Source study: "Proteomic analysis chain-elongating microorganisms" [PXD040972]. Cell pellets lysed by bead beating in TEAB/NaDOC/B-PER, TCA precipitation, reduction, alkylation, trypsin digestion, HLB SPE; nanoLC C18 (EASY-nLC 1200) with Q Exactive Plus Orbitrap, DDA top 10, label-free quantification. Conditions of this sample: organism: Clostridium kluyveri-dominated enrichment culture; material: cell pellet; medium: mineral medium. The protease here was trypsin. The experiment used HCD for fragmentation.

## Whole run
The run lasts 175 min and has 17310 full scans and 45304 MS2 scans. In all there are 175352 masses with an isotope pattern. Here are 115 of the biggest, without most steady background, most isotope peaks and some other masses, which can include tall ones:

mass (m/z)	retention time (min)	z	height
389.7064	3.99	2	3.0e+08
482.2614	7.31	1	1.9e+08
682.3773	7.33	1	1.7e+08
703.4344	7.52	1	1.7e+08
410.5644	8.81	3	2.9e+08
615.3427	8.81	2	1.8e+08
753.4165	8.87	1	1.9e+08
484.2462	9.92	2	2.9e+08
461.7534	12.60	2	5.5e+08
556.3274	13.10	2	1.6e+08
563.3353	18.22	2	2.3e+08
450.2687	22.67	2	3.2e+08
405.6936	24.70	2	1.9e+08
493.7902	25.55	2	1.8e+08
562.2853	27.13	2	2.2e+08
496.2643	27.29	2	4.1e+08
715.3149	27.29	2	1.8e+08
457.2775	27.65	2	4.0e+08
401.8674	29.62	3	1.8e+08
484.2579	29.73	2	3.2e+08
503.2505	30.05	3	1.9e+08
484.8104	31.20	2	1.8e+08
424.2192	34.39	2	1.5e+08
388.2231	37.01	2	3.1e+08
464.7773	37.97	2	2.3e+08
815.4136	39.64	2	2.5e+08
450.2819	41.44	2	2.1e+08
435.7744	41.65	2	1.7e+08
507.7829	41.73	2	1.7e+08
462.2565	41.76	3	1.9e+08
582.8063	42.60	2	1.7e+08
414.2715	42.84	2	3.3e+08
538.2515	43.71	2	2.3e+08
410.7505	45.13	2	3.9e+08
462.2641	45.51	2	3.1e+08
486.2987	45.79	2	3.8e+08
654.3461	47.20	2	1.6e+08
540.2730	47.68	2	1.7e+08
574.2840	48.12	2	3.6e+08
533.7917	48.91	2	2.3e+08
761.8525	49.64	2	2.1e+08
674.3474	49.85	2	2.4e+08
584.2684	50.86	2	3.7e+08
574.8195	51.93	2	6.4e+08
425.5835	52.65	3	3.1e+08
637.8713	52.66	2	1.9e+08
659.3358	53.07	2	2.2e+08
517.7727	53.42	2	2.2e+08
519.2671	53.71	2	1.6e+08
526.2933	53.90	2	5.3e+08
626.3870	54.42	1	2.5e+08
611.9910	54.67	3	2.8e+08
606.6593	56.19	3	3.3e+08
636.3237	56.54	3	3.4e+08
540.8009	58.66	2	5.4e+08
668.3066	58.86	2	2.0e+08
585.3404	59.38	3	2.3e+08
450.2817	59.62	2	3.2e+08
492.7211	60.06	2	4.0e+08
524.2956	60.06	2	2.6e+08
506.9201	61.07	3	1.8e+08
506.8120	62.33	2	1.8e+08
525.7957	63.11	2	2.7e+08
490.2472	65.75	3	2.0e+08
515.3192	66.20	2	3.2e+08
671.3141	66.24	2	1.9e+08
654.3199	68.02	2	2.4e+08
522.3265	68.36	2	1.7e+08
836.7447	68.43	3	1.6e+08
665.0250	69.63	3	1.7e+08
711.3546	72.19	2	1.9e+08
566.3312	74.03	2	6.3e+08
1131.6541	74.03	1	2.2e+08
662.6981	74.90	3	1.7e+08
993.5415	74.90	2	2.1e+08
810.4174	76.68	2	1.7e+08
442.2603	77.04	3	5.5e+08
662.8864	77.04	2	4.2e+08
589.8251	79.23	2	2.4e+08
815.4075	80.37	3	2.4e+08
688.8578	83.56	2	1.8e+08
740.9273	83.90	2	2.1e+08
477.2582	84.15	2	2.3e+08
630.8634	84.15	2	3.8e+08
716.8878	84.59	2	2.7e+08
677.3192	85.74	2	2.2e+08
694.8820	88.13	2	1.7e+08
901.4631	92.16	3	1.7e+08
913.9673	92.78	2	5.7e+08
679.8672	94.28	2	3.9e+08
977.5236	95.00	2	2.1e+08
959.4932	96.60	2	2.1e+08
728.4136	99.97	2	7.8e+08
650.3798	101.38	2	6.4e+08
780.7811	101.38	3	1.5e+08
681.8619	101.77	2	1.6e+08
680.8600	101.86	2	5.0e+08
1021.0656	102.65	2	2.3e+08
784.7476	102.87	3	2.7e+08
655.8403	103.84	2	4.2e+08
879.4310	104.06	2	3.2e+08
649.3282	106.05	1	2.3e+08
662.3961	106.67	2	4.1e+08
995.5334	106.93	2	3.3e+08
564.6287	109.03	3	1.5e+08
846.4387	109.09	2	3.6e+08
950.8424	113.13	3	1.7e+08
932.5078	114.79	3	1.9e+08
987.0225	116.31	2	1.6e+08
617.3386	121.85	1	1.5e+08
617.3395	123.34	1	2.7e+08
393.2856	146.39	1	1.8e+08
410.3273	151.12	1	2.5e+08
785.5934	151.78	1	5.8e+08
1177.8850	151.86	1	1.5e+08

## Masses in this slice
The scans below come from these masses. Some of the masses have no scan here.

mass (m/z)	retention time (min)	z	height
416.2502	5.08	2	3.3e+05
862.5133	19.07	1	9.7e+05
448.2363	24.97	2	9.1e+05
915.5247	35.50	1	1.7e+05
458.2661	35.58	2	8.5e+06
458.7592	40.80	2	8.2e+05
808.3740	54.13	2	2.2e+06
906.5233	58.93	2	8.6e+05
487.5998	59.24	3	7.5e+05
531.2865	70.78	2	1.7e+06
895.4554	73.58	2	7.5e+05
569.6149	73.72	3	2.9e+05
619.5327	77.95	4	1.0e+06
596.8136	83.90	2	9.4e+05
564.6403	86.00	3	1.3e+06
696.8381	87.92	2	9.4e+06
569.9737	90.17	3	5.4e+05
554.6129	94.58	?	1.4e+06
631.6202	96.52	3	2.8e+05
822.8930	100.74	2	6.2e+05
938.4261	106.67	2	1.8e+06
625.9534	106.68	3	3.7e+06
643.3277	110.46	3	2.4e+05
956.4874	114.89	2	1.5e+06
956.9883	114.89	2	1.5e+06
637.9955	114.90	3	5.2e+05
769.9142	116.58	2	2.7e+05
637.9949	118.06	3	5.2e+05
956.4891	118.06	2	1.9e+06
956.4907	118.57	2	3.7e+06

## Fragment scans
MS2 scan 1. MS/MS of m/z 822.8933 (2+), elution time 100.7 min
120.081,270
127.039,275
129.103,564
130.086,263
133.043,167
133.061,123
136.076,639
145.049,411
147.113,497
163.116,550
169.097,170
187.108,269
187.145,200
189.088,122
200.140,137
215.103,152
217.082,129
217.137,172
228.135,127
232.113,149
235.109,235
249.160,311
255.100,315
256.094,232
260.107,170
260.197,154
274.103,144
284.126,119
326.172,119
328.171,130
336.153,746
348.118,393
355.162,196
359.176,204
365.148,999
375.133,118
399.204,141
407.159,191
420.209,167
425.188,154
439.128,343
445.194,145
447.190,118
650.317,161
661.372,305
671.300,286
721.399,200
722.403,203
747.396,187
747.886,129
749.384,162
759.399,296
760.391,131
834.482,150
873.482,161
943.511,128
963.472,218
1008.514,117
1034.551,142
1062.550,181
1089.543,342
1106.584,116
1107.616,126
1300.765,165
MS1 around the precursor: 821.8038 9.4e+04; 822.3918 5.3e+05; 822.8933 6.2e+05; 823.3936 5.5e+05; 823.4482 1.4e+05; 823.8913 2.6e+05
Assigned peaks: nothing assigned
Matches: unknown

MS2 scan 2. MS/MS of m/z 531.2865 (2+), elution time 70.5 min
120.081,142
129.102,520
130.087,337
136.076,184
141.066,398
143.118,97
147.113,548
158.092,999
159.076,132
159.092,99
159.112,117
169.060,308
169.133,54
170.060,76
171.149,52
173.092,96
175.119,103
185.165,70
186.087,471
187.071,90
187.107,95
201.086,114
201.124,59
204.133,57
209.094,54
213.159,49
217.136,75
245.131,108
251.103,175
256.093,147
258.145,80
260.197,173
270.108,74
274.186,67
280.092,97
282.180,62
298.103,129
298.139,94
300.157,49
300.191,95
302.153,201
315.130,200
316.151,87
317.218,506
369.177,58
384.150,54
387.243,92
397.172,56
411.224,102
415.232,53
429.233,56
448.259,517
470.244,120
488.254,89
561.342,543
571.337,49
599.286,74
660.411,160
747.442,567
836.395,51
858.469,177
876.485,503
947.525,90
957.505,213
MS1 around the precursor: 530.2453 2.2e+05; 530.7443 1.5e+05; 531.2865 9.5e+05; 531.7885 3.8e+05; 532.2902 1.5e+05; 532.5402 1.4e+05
Assigned peaks:
- 147.11: y1
- 260.20: y2
- 317.22: y3
- 448.26: y4
- 561.34: y5
- 660.41: y6
- 747.44: y7
- 876.49: y8
- 947.53: y9
- 186.09: b2
- 315.13: b3
- 129.10: y1-H2O
- 130.09: y1-NH3
- 300.19: y3-NH3
- 858.47: y8-H2O
- 169.06: b2-NH3
- 298.10: b3-NH3
- 384.15: b4-H2O
- 158.09: a2
- 159.11: SV-CO internal
- 173.09: AE-CO internal
- 185.17: VL-CO internal
- 187.11: SV internal
- 201.09: AE internal
- 213.16: VL internal
- 217.14: LM-CO internal
- 245.13: LM internal
- 298.14: ESV-H2O internal
- 302.15: LMG internal
- 316.15: ESV internal
- 429.23: ESVL internal
Matches:
1) NAESVLMGIK [very high, 99%]

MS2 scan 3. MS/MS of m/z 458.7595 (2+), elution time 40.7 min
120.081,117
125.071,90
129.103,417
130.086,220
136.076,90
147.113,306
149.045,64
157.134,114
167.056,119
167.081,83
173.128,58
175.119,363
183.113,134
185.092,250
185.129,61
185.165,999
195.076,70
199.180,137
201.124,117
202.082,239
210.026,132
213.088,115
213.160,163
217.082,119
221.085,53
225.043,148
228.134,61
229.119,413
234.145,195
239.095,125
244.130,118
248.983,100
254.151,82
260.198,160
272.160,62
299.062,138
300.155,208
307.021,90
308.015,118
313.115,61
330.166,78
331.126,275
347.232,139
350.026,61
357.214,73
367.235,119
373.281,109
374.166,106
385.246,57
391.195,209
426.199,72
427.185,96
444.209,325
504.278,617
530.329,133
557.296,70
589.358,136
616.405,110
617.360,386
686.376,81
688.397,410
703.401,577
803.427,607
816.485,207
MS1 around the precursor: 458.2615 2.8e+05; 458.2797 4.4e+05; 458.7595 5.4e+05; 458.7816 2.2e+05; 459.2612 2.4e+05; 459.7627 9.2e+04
Assigned peaks:
- 175.12: y1
- 391.20: y3
- 504.28: y4
- 617.36: y5
- 688.40: y6
- 803.43: y7
- 229.12: b2
- 300.16: b3
- 374.17: y3-NH3
- 244.13: y4-NH3^2
- 201.12: a2
- 272.16: a3
- 330.17: ISE internal
- 385.25: AIIS internal
Matches:
1) LN(+0.98)AIISER [very high, 99%]

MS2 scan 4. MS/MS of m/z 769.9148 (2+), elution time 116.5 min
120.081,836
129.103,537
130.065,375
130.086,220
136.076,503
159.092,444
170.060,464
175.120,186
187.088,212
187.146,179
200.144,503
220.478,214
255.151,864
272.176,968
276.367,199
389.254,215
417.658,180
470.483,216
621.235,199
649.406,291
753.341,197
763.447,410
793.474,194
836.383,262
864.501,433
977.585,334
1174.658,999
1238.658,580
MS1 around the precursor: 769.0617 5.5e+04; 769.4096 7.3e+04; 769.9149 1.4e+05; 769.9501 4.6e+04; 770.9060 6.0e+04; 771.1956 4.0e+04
Assigned peaks:
- 175.12: y1
- 389.25: y3
- 649.41: y5
- 763.45: y6
- 864.50: y7
- 977.59: y8
- 1238.66: y11
- 1174.66: y11-CH4SO
- 272.18: a2
- 120.08: Imm-F
- 159.09: Imm-W
Matches:
1) WLGGM(+15.99)LTNFLTIR with an M+1 precursor [very high, 99%]

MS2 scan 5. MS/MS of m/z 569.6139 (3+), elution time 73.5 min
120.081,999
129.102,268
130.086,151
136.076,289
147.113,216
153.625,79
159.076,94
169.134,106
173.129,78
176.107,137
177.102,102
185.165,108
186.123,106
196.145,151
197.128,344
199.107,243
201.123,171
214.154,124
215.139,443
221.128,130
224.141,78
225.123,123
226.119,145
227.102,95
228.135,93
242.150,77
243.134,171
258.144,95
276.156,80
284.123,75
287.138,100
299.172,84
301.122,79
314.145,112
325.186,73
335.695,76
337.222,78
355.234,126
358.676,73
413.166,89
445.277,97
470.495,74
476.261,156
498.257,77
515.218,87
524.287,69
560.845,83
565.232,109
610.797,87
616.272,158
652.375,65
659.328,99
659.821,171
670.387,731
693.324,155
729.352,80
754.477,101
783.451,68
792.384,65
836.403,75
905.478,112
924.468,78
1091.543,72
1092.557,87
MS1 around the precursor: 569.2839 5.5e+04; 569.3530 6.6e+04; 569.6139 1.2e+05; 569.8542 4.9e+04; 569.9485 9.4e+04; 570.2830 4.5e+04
Assigned peaks:
- 147.11: y1
- 276.16: y2
- 565.23: y4
- 693.32: y5
- 792.38: y6
- 905.48: y7
- 1091.54: y9
- 610.80: y10^2
- 659.33: y11^2
- 243.13: b2
- 129.10: y1-H2O
- 130.09: y1-NH3
- 258.14: y2-H2O
- 225.12: b2-H2O
- 215.14: a2
- 284.12: PEG internal
- 413.17: PEGE internal
- 120.08: Imm-F
Matches:
1) ELFPEGELVKEC(+57.02)EK [very high, 99%]

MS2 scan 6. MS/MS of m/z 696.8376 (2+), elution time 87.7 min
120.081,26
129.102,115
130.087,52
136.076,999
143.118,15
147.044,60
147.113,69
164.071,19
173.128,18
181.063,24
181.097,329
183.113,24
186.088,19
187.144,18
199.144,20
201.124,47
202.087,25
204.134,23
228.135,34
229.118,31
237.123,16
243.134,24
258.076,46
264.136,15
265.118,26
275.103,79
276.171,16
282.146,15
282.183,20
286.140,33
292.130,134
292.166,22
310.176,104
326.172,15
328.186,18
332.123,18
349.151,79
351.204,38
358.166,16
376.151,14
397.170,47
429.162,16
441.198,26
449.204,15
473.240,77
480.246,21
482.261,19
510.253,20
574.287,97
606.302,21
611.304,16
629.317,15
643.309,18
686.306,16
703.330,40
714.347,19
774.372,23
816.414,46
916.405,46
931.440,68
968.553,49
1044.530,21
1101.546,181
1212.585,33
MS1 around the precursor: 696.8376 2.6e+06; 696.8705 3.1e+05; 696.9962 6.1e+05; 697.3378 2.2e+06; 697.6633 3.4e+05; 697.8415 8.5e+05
Assigned peaks:
- 147.11: y1
- 310.18: y2
- 473.24: y3
- 574.29: y4
- 703.33: y5
- 816.41: y6
- 931.44: y7
- 1044.53: y8
- 1101.55: y9
- 292.13: b2
- 349.15: b3
- 129.10: y1-H2O
- 130.09: y1-NH3
- 292.17: y2-H2O
- 686.31: y5-NH3
- 1212.59: y10-NH3
- 606.30: y10-H2O^2
- 275.10: b2-NH3
- 332.12: b3-NH3
- 264.14: a2
- 186.09: QG internal
- 201.12: LD-CO internal
- 229.12: LD internal
- 237.12: TY-CO internal
- 243.13: LE internal
- 265.12: TY internal
- 286.14: GLD internal
- 136.08: Imm-Y
Matches:
1) YQGLDLETYYK [very high, 99%]

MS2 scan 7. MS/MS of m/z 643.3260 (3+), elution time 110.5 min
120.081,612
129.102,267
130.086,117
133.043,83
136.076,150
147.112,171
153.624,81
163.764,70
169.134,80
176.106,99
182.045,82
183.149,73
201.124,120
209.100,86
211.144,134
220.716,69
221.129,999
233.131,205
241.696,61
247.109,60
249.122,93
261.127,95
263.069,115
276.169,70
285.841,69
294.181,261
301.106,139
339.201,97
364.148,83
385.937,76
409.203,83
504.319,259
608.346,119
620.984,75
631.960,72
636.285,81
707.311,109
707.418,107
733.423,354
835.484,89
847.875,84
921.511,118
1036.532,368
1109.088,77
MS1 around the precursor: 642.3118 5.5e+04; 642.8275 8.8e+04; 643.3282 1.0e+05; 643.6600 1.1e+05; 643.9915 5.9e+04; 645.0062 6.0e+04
Assigned peaks:
- 147.11: y1
- 294.18: y2
- 504.32: y4
- 733.42: y7
- 261.13: b2
- 636.29: b5
- 707.31: b6
- 129.10: y1-H2O
- 130.09: y1-NH3
- 276.17: y2-H2O
- 233.13: a2
- 120.08: Imm-F
Matches:
1) M(+15.99)IFNNAIDM(+15.99)IGATPLFK [high, 90%]

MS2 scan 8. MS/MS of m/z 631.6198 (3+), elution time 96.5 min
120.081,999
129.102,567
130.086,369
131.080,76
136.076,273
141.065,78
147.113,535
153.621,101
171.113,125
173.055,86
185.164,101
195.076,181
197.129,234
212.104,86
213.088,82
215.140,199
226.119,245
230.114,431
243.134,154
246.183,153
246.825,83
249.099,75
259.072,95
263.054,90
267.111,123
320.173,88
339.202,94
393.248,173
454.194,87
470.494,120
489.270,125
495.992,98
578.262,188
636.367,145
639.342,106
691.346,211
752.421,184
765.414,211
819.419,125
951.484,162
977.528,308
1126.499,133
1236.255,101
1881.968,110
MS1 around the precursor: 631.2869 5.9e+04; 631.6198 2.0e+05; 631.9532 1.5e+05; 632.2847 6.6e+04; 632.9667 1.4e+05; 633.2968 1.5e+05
Assigned peaks:
- 147.11: y1
- 246.18: y2
- 393.25: y3
- 197.13: y3^2
- 636.37: y5
- 765.41: y6
- 1126.50: y9
- 230.11: b2
- 129.10: y1-H2O
- 130.09: y1-NH3
- 212.10: b2-H2O
- 213.09: b2-NH3
- 215.14: LE-CO internal
- 243.13: LE internal
- 120.08: Imm-F
Matches:
1) TQLEM(+15.99)FDDMEKDFVK with an M+1 precursor [high, 95%]

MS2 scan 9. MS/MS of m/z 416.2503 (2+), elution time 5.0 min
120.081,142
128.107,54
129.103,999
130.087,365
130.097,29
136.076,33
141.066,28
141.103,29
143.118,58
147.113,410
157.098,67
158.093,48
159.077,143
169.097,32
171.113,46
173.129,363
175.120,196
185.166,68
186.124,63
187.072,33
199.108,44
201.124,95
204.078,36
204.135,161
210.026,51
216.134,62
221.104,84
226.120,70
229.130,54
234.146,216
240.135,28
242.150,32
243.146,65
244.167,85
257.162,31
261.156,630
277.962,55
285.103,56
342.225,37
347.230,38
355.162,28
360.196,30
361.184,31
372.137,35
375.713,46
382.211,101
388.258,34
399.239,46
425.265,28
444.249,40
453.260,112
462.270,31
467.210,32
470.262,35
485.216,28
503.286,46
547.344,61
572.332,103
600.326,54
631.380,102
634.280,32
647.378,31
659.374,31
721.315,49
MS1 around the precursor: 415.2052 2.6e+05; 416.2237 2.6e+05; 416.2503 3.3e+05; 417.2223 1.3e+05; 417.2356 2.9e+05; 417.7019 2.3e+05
Assigned peaks:
- 147.11: y1
- 388.26: y3
- 503.29: y4
- 631.38: y5
- 201.12: b2
- 444.25: b4
- 129.10: y1-H2O
- 130.09: y1-NH3
- 257.16: y2-H2O
- 173.13: a2
Matches:
1) SIKDIQK [high, 85%]

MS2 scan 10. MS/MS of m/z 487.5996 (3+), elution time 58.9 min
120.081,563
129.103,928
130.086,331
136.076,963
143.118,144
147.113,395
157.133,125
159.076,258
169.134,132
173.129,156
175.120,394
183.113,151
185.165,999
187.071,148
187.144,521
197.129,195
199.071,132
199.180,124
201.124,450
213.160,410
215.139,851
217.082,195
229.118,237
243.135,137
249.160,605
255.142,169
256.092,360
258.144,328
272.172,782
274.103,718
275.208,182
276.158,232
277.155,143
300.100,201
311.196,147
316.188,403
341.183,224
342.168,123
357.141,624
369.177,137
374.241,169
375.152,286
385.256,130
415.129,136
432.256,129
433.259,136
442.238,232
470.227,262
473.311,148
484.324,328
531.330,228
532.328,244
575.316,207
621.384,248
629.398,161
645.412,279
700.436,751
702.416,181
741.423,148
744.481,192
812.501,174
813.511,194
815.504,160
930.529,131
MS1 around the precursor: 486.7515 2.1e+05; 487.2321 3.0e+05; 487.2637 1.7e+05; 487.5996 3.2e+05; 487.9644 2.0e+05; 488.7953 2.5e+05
Assigned peaks:
- 147.11: y1
- 275.21: y2
- 702.42: y6
- 815.50: y7
- 930.53: y8
- 213.16: b2
- 129.10: y1-H2O
- 130.09: y1-NH3
- 185.17: a2
Matches:
1) LVEGMDLNEAIKK with an M+1 precursor [high, 90%]

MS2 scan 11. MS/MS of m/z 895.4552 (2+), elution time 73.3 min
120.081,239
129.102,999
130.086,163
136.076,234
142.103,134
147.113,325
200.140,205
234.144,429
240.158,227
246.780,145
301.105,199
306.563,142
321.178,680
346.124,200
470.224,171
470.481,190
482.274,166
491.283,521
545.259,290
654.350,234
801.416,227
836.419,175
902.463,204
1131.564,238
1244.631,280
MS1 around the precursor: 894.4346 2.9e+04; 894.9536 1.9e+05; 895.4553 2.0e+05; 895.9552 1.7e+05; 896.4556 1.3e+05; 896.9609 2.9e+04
Assigned peaks:
- 147.11: y1
- 234.14: y2
- 321.18: y3
- 491.28: y5
- 654.35: y6
- 801.42: y7
- 902.46: y8
- 1131.56: y10
- 200.14: b2
- 545.26: b5
- 129.10: y1-H2O
- 130.09: y1-NH3
- 346.12: TED internal
- 120.08: Imm-F
- 136.08: Imm-Y
Matches:
1) KATEDLTQTFYGISSK with an M+1 precursor [very high, 99%]

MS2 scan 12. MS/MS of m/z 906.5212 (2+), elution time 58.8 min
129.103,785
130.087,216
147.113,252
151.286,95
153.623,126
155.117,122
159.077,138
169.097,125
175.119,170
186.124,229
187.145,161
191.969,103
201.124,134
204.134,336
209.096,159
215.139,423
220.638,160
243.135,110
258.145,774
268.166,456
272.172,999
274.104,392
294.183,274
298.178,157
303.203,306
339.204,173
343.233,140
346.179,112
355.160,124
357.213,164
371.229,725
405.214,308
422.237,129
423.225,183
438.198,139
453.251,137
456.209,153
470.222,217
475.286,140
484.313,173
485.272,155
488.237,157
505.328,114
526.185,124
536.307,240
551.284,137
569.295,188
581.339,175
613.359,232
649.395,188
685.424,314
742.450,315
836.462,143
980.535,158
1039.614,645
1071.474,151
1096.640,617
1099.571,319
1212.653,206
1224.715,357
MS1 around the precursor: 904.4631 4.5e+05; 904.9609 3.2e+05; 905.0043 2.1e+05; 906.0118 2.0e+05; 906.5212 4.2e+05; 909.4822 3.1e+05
Assigned peaks: nothing assigned
Matches: no peptide assigned

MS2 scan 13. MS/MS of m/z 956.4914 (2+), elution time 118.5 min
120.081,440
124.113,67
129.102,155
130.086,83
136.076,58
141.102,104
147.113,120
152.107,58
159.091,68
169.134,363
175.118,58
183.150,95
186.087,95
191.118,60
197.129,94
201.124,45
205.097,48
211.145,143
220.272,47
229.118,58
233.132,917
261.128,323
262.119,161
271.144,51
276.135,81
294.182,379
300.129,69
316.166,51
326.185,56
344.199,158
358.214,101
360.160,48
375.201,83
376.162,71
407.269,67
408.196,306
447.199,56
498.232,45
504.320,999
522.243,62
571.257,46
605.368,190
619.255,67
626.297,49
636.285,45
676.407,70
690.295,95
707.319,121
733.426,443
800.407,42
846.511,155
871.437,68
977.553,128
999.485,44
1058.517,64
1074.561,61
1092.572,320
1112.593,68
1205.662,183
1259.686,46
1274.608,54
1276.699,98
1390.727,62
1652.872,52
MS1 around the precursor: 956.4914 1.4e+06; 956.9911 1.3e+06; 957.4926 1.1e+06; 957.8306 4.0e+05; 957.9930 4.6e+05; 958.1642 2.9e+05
Against scan 7, the neutral mass is about 15.99 Da lighter. Recurring here: scan 7's b2, b5, b6, y1, y2, y4 and y7.
Assigned peaks:
- 147.11: y1
- 294.18: y2
- 407.27: y3
- 504.32: y4
- 605.37: y5
- 676.41: y6
- 733.43: y7
- 846.51: y8
- 977.55: y9
- 1092.57: y10
- 1205.66: y11
- 1276.70: y12
- 261.13: b2
- 408.20: b3
- 522.24: b4
- 636.29: b5
- 707.32: b6
- 129.10: y1-H2O
- 130.09: y1-NH3
- 1074.56: y10-H2O
- 1259.69: y12-NH3
- 197.13: b2-CH4SO
- 344.20: b3-CH4SO
- 619.26: b5-NH3
- 690.30: b6-NH3
- 871.44: b8-CH4SO
- 233.13: a2
- 183.15: PL-CO internal
- 186.09: NA internal
- 201.12: ID-CO internal
- 211.15: PL internal
- 229.12: ID internal
- 262.12: FN internal
- 300.13: NNA internal
- 358.21: PLF internal
- 360.16: IDM internal
- 375.20: IFN internal
- 376.16: FNN internal
- 447.20: FNNA internal
- 120.08: Imm-F
Matches:
1) M(+15.99)IFNNAIDMIGATPLFK [very high, 99%]

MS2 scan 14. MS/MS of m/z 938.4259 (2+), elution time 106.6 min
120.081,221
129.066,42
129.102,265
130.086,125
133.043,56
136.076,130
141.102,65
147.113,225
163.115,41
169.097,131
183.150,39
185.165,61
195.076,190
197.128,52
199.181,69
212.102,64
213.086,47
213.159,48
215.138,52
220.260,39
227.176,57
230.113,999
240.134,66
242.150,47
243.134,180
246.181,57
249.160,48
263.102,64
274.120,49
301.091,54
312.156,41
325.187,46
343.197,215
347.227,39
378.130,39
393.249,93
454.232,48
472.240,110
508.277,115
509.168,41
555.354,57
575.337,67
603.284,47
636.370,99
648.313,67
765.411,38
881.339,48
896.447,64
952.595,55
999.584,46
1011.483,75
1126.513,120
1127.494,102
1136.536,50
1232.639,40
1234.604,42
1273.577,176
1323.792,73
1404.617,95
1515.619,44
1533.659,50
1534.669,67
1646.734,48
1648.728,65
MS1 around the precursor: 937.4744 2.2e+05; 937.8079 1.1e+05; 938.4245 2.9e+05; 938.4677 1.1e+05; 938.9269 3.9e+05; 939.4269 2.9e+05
Assigned peaks:
- 147.11: y1
- 246.18: y2
- 393.25: y3
- 508.28: y4
- 636.37: y5
- 765.41: y6
- 896.45: y7
- 1011.48: y8
- 1126.51: y9
- 1273.58: y10
- 1404.62: y11
- 1533.66: y12
- 1646.73: y13
- 230.11: b2
- 343.20: b3
- 472.24: b4
- 603.28: b5
- 129.10: y1-H2O
- 130.09: y1-NH3
- 212.10: b2-H2O
- 213.09: b2-NH3
- 325.19: b3-H2O
- 454.23: b4-H2O
- 215.14: LE-CO internal
- 242.15: QL internal
- 243.13: LE internal
- 263.10: FD internal
- 378.13: FDD internal
- 509.17: MFDD internal
- 120.08: Imm-F
- 1534.67: y12+i
Matches:
1) TQLEMFDDMEKDFVK [very high, 99%]

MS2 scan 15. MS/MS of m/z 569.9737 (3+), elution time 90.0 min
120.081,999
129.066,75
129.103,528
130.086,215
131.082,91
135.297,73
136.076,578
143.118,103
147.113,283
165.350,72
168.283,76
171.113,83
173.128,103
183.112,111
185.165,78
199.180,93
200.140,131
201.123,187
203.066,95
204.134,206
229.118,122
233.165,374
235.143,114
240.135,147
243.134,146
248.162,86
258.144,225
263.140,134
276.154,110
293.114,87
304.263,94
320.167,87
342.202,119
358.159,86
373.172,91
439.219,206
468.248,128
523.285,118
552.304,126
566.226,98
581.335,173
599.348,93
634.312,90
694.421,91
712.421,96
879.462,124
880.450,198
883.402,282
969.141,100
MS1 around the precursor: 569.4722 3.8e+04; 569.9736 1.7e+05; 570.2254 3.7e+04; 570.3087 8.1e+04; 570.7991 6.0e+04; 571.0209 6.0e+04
Assigned peaks:
- 147.11: y1
- 276.15: y2
- 439.22: y3
- 552.30: y4
- 883.40: y7
- 258.14: b2
- 373.17: b3
- 599.35: b5
- 712.42: b6
- 129.10: y1-H2O
- 130.09: y1-NH3
- 240.14: b2-H2O
- 468.25: b4-H2O
- 581.34: b5-H2O
- 694.42: b6-H2O
- 342.20: DIL internal
- 358.16: DEI internal
- 136.08: Imm-Y
Matches:
1) EKDILILSDEIYEK [very high, 99%]

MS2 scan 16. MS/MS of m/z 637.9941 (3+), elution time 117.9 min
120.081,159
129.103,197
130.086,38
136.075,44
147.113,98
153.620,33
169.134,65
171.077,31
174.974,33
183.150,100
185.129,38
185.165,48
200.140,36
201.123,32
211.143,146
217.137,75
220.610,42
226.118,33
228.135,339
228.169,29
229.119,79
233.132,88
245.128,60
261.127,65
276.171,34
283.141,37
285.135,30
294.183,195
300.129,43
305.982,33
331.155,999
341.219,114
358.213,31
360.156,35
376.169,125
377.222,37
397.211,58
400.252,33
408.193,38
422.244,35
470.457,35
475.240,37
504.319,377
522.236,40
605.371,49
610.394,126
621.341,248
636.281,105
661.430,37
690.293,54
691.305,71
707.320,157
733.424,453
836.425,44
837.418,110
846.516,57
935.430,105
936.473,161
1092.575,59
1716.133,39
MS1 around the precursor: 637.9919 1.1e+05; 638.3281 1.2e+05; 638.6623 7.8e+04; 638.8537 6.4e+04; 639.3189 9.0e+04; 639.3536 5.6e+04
The same neutral mass as scan 13, in a different charge state. Shared peaks include scan 13's b6, y1, y2, y4, y5, y7, y8 and y10.
Assigned peaks:
- 147.11: y1
- 294.18: y2
- 504.32: y4
- 605.37: y5
- 733.42: y7
- 846.52: y8
- 1092.58: y10
- 261.13: b2
- 408.19: b3
- 522.24: b4
- 636.28: b5
- 707.32: b6
- 935.43: b8
- 129.10: y1-H2O
- 130.09: y1-NH3
- 276.17: y2-H2O
- 358.21: y7-H2O^2
- 690.29: b6-NH3
- 233.13: a2
- 300.13: NNA internal
- 120.08: Imm-F
Matches:
1) M(+15.99)IFNNAIDMIGATPLFK [very high, 99%]

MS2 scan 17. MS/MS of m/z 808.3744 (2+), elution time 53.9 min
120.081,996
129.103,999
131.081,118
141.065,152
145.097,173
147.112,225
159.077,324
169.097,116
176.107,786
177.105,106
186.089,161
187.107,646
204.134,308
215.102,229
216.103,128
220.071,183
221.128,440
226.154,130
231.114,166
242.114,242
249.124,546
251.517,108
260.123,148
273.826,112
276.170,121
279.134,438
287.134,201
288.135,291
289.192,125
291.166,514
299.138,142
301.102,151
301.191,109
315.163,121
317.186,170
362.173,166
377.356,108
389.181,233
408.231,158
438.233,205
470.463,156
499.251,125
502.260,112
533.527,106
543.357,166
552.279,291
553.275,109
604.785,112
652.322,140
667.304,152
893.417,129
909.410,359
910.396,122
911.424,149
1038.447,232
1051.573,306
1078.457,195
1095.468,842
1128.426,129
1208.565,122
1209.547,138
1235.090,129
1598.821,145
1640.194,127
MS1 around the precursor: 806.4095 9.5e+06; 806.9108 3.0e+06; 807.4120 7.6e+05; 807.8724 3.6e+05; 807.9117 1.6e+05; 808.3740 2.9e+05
Assigned peaks:
- 147.11: y1
- 204.13: y2
- 291.17: y3
- 438.23: y4
- 552.28: y5
- 667.30: y6
- 909.41: y8
- 1038.45: y9
- 1095.47: y10
- 1208.57: y11
- 604.79: y11^2
- 249.12: b2
- 129.10: y1-H2O
- 187.11: y2-NH3
- 1078.46: y10-NH3
- 231.11: b2-H2O
- 288.14: b3-H2O
- 389.18: b4-H2O
- 502.26: b5-H2O
- 221.13: a2
- 131.08: TG-CO internal
- 141.07: TG-H2O internal
- 159.08: TG internal
- 242.11: TGT-H2O internal
- 260.12: TGT internal
- 120.08: Imm-F
Matches:
1) FTGTLGENQDNFSGK with an M+1 precursor [very high, 99%]

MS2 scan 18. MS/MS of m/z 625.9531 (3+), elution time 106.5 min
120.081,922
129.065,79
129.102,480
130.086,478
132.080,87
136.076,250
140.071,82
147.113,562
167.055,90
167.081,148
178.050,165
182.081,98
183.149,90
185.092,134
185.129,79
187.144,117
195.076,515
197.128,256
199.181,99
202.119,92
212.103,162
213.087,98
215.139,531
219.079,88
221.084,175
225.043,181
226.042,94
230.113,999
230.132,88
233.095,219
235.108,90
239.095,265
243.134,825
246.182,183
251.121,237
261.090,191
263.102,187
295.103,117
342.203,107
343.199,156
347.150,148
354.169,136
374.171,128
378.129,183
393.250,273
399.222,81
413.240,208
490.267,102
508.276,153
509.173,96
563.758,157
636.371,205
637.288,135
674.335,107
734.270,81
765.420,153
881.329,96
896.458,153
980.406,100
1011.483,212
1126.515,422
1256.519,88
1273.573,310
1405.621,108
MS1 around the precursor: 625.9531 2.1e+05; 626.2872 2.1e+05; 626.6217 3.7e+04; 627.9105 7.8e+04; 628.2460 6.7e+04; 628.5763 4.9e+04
The same neutral mass as scan 14, at another charge and at about the same time. Recurring here: that scan's y3, y4, y5, y6, y7, y8, y9 and y10.
Assigned peaks:
- 147.11: y1
- 246.18: y2
- 393.25: y3
- 197.13: y3^2
- 508.28: y4
- 636.37: y5
- 765.42: y6
- 896.46: y7
- 1011.48: y8
- 1126.52: y9
- 563.76: y9^2
- 1273.57: y10
- 637.29: y10^2
- 230.11: b2
- 343.20: b3
- 980.41: b8
- 129.10: y1-H2O
- 130.09: y1-NH3
- 490.27: y4-H2O
- 212.10: b2-H2O
- 213.09: b2-NH3
- 202.12: a2
- 215.14: LE-CO internal
- 233.10: EM-CO internal
- 235.11: FD-CO internal
- 243.13: LE internal
- 261.09: EM internal
- 263.10: FD internal
- 374.17: LEM internal
- 378.13: FDD internal
- 509.17: MFDD internal
- 120.08: Imm-F
Matches:
1) TQLEMFDDMEKDFVK [very high, 99%]

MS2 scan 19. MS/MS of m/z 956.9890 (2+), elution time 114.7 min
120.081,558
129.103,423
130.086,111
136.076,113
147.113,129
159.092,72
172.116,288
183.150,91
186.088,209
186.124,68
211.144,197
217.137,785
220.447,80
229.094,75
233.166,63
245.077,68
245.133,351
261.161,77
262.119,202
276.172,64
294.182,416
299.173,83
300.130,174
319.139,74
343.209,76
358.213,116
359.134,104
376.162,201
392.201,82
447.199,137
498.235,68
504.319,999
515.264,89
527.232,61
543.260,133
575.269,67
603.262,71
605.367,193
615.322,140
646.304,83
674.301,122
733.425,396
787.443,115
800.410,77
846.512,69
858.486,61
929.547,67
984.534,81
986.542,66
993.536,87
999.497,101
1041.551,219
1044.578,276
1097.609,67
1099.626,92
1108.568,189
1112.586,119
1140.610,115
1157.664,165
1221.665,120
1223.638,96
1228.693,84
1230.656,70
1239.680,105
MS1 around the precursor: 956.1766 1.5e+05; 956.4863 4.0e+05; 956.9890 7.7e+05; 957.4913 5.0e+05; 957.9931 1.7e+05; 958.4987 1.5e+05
Assigned peaks:
- 147.11: y1
- 294.18: y2
- 504.32: y4
- 605.37: y5
- 733.43: y7
- 846.51: y8
- 1108.57: y10
- 1221.67: y11
- 245.13: b2
- 392.20: b3
- 129.10: y1-H2O
- 130.09: y1-NH3
- 276.17: y2-H2O
- 929.55: y9-CH4SO
- 1044.58: y10-CH4SO
- 1157.66: y11-CH4SO
- 1228.69: y12-CH4SO
- 603.26: b5-NH3
- 674.30: b6-NH3
- 217.14: a2
- 183.15: PL-CO internal
- 186.09: NA internal
- 211.14: PL internal
- 229.09: NN internal
- 233.17: IF-CO internal
- 261.16: IF internal
- 262.12: FN internal
- 299.17: NAI internal
- 300.13: NNA internal
- 358.21: PLF internal
- 376.16: FNN internal
- 447.20: FNNA internal
- 120.08: Imm-F
Matches:
1) MIFNNAIDM(+15.99)IGATPLFK with an M+1 precursor [very high, 98%]

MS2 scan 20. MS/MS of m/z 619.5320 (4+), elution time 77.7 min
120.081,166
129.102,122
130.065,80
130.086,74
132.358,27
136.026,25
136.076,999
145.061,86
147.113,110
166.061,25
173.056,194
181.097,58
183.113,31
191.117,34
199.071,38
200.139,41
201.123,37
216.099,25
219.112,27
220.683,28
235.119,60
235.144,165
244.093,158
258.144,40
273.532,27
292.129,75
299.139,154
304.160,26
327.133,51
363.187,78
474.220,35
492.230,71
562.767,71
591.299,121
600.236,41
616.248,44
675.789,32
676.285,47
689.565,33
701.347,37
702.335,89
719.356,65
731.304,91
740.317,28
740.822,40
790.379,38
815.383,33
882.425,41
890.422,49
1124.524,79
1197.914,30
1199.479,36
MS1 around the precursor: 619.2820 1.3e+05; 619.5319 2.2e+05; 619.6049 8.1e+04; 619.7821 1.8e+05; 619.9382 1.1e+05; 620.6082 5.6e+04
Assigned peaks:
- 147.11: y1
- 363.19: y3
- 492.23: y4
- 591.30: y5
- 719.36: y6
- 882.43: y7
- 616.25: b11^2
- 129.10: y1-H2O
- 130.09: y1-NH3
- 258.14: y2-H2O
- 474.22: y4-H2O
- 701.35: y6-H2O
- 702.34: y6-NH3
- 731.30: b13-H2O^2
- 235.14: a2
- 145.06: SG internal
- 292.13: YQ internal
- 120.08: Imm-F
- 136.08: Imm-Y
Matches:
1) YVSGHFGHC(+57.02)EGFTIYQVESEK with an M+1 precursor [high, 90%]

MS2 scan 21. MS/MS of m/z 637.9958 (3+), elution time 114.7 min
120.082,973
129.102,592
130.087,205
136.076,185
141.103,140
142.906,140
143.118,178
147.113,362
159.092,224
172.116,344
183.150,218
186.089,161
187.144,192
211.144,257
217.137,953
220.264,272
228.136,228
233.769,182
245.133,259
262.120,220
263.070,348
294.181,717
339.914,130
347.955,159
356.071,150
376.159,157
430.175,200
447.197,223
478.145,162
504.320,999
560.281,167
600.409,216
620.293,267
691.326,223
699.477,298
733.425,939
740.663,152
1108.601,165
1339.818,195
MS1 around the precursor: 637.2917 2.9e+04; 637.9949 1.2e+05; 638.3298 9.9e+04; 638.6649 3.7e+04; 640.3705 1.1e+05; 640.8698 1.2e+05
The same neutral mass as scan 13, in a different charge state, but 4 min earlier. A modification may sit on another residue here, which would move the fragments between the two sites. Recurring here: that scan's y1, y2, y4 and y7.
Assigned peaks:
- 147.11: y1
- 294.18: y2
- 504.32: y4
- 733.43: y7
- 245.13: b2
- 620.29: b5
- 691.33: b6
- 129.10: y1-H2O
- 130.09: y1-NH3
- 217.14: a2
- 183.15: PL-CO internal
- 186.09: NA internal
- 211.14: PL internal
- 262.12: FN internal
- 263.07: DM(+15.99) internal
- 447.20: FNNA internal
- 120.08: Imm-F
Matches:
1) MIFNNAIDM(+15.99)IGATPLFK [high, 90%]

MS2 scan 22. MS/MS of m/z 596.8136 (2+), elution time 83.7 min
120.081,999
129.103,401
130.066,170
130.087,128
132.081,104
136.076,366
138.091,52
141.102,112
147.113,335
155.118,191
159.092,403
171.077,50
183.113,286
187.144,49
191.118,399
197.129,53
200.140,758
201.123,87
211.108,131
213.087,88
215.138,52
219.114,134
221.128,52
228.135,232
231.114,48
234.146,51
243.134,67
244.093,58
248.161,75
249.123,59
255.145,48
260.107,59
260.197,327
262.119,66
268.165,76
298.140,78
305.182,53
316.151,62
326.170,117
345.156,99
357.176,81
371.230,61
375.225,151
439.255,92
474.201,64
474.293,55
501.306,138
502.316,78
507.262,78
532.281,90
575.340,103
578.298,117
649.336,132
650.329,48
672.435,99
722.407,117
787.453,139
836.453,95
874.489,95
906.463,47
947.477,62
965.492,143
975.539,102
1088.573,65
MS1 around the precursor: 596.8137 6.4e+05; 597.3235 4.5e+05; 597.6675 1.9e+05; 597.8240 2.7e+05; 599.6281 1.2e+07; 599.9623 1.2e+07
Assigned peaks:
- 147.11: y1
- 260.20: y2
- 375.23: y3
- 474.29: y4
- 575.34: y5
- 722.41: y6
- 836.45: y7
- 965.49: y8
- 228.14: b2
- 357.18: b3
- 129.10: y1-H2O
- 130.09: y1-NH3
- 947.48: y8-H2O
- 211.11: b2-NH3
- 200.14: a2
- 183.11: TV-H2O internal
- 201.12: TV internal
- 215.14: LE-CO internal
- 221.13: FT-CO internal
- 231.11: FT-H2O internal
- 243.13: LE internal
- 244.09: EN internal
- 249.12: FT internal
- 262.12: NF internal
- 298.14: TVD-H2O internal
- 316.15: TVD internal
- 120.08: Imm-F
Matches:
1) NLENFTVDLK [very high, 99%]

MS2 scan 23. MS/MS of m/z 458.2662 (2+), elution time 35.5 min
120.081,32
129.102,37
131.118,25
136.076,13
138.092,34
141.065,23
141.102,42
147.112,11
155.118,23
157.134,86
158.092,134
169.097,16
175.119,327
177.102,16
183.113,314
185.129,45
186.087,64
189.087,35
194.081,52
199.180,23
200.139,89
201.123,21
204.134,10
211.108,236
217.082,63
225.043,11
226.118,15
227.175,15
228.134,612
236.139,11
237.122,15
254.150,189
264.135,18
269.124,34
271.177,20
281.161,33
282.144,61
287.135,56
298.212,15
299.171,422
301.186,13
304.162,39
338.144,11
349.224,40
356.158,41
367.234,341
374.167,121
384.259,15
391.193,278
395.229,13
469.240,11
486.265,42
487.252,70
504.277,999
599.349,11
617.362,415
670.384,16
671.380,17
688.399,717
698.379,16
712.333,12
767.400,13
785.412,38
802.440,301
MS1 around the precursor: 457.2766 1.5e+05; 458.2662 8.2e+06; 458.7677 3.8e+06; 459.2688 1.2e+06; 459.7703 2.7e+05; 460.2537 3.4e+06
Compared with scan 3, the neutral mass is about 0.99 Da lighter. Shared peaks include scan 3's y1, y3, y4, y5 and y6. Shifted by that mass: scan 3's b2 to 228.13, b3 to 299.17, y7 to 802.44.
Assigned peaks:
- 175.12: y1
- 304.16: y2
- 391.19: y3
- 504.28: y4
- 617.36: y5
- 688.40: y6
- 802.44: y7
- 228.13: b2
- 299.17: b3
- 158.09: y1-NH3
- 287.14: y2-NH3
- 374.17: y3-NH3
- 486.27: y4-H2O
- 487.25: y4-NH3
- 599.35: y5-H2O
- 670.38: y6-H2O
- 785.41: y7-NH3
- 211.11: b2-NH3
- 281.16: b3-H2O
- 282.14: b3-NH3
- 395.23: b4-NH3
- 200.14: a2
- 271.18: a3
- 157.13: AI-CO internal
- 183.11: IS-H2O internal
- 185.13: AI internal
- 186.09: NA internal
- 189.09: SE-CO internal
- 199.18: II-CO internal
- 201.12: IS internal
- 217.08: SE internal
- 227.18: II internal
- 298.21: AII internal
Matches:
1) LNAIISER [very high, 99%]

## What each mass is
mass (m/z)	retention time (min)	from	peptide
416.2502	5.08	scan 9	SIKDIQK
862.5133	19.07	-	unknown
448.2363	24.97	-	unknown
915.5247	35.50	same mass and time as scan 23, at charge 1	LNAIISER
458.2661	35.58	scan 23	LNAIISER
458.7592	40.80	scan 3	LN(+0.98)AIISER
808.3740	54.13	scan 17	FTGTLGENQDNFSGK with an M+1 precursor
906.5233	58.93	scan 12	unknown
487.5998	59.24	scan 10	LVEGMDLNEAIKK with an M+1 precursor
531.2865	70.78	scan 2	NAESVLMGIK
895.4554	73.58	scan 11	KATEDLTQTFYGISSK with an M+1 precursor
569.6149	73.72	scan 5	ELFPEGELVKEC(+57.02)EK
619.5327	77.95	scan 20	YVSGHFGHC(+57.02)EGFTIYQVESEK with an M+1 precursor
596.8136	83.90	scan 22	NLENFTVDLK
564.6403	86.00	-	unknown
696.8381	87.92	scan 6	YQGLDLETYYK
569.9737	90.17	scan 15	EKDILILSDEIYEK
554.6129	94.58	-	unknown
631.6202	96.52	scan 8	TQLEM(+15.99)FDDMEKDFVK with an M+1 precursor
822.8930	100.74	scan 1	unknown
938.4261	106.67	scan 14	TQLEMFDDMEKDFVK
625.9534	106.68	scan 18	TQLEMFDDMEKDFVK
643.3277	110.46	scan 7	M(+15.99)IFNNAIDM(+15.99)IGATPLFK
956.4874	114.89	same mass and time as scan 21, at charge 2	MIFNNAIDM(+15.99)IGATPLFK
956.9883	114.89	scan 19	MIFNNAIDM(+15.99)IGATPLFK with an M+1 precursor
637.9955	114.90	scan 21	MIFNNAIDM(+15.99)IGATPLFK
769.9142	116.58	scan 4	WLGGM(+15.99)LTNFLTIR with an M+1 precursor
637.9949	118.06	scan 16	M(+15.99)IFNNAIDMIGATPLFK
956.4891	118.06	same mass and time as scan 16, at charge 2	M(+15.99)IFNNAIDMIGATPLFK
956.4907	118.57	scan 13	M(+15.99)IFNNAIDMIGATPLFK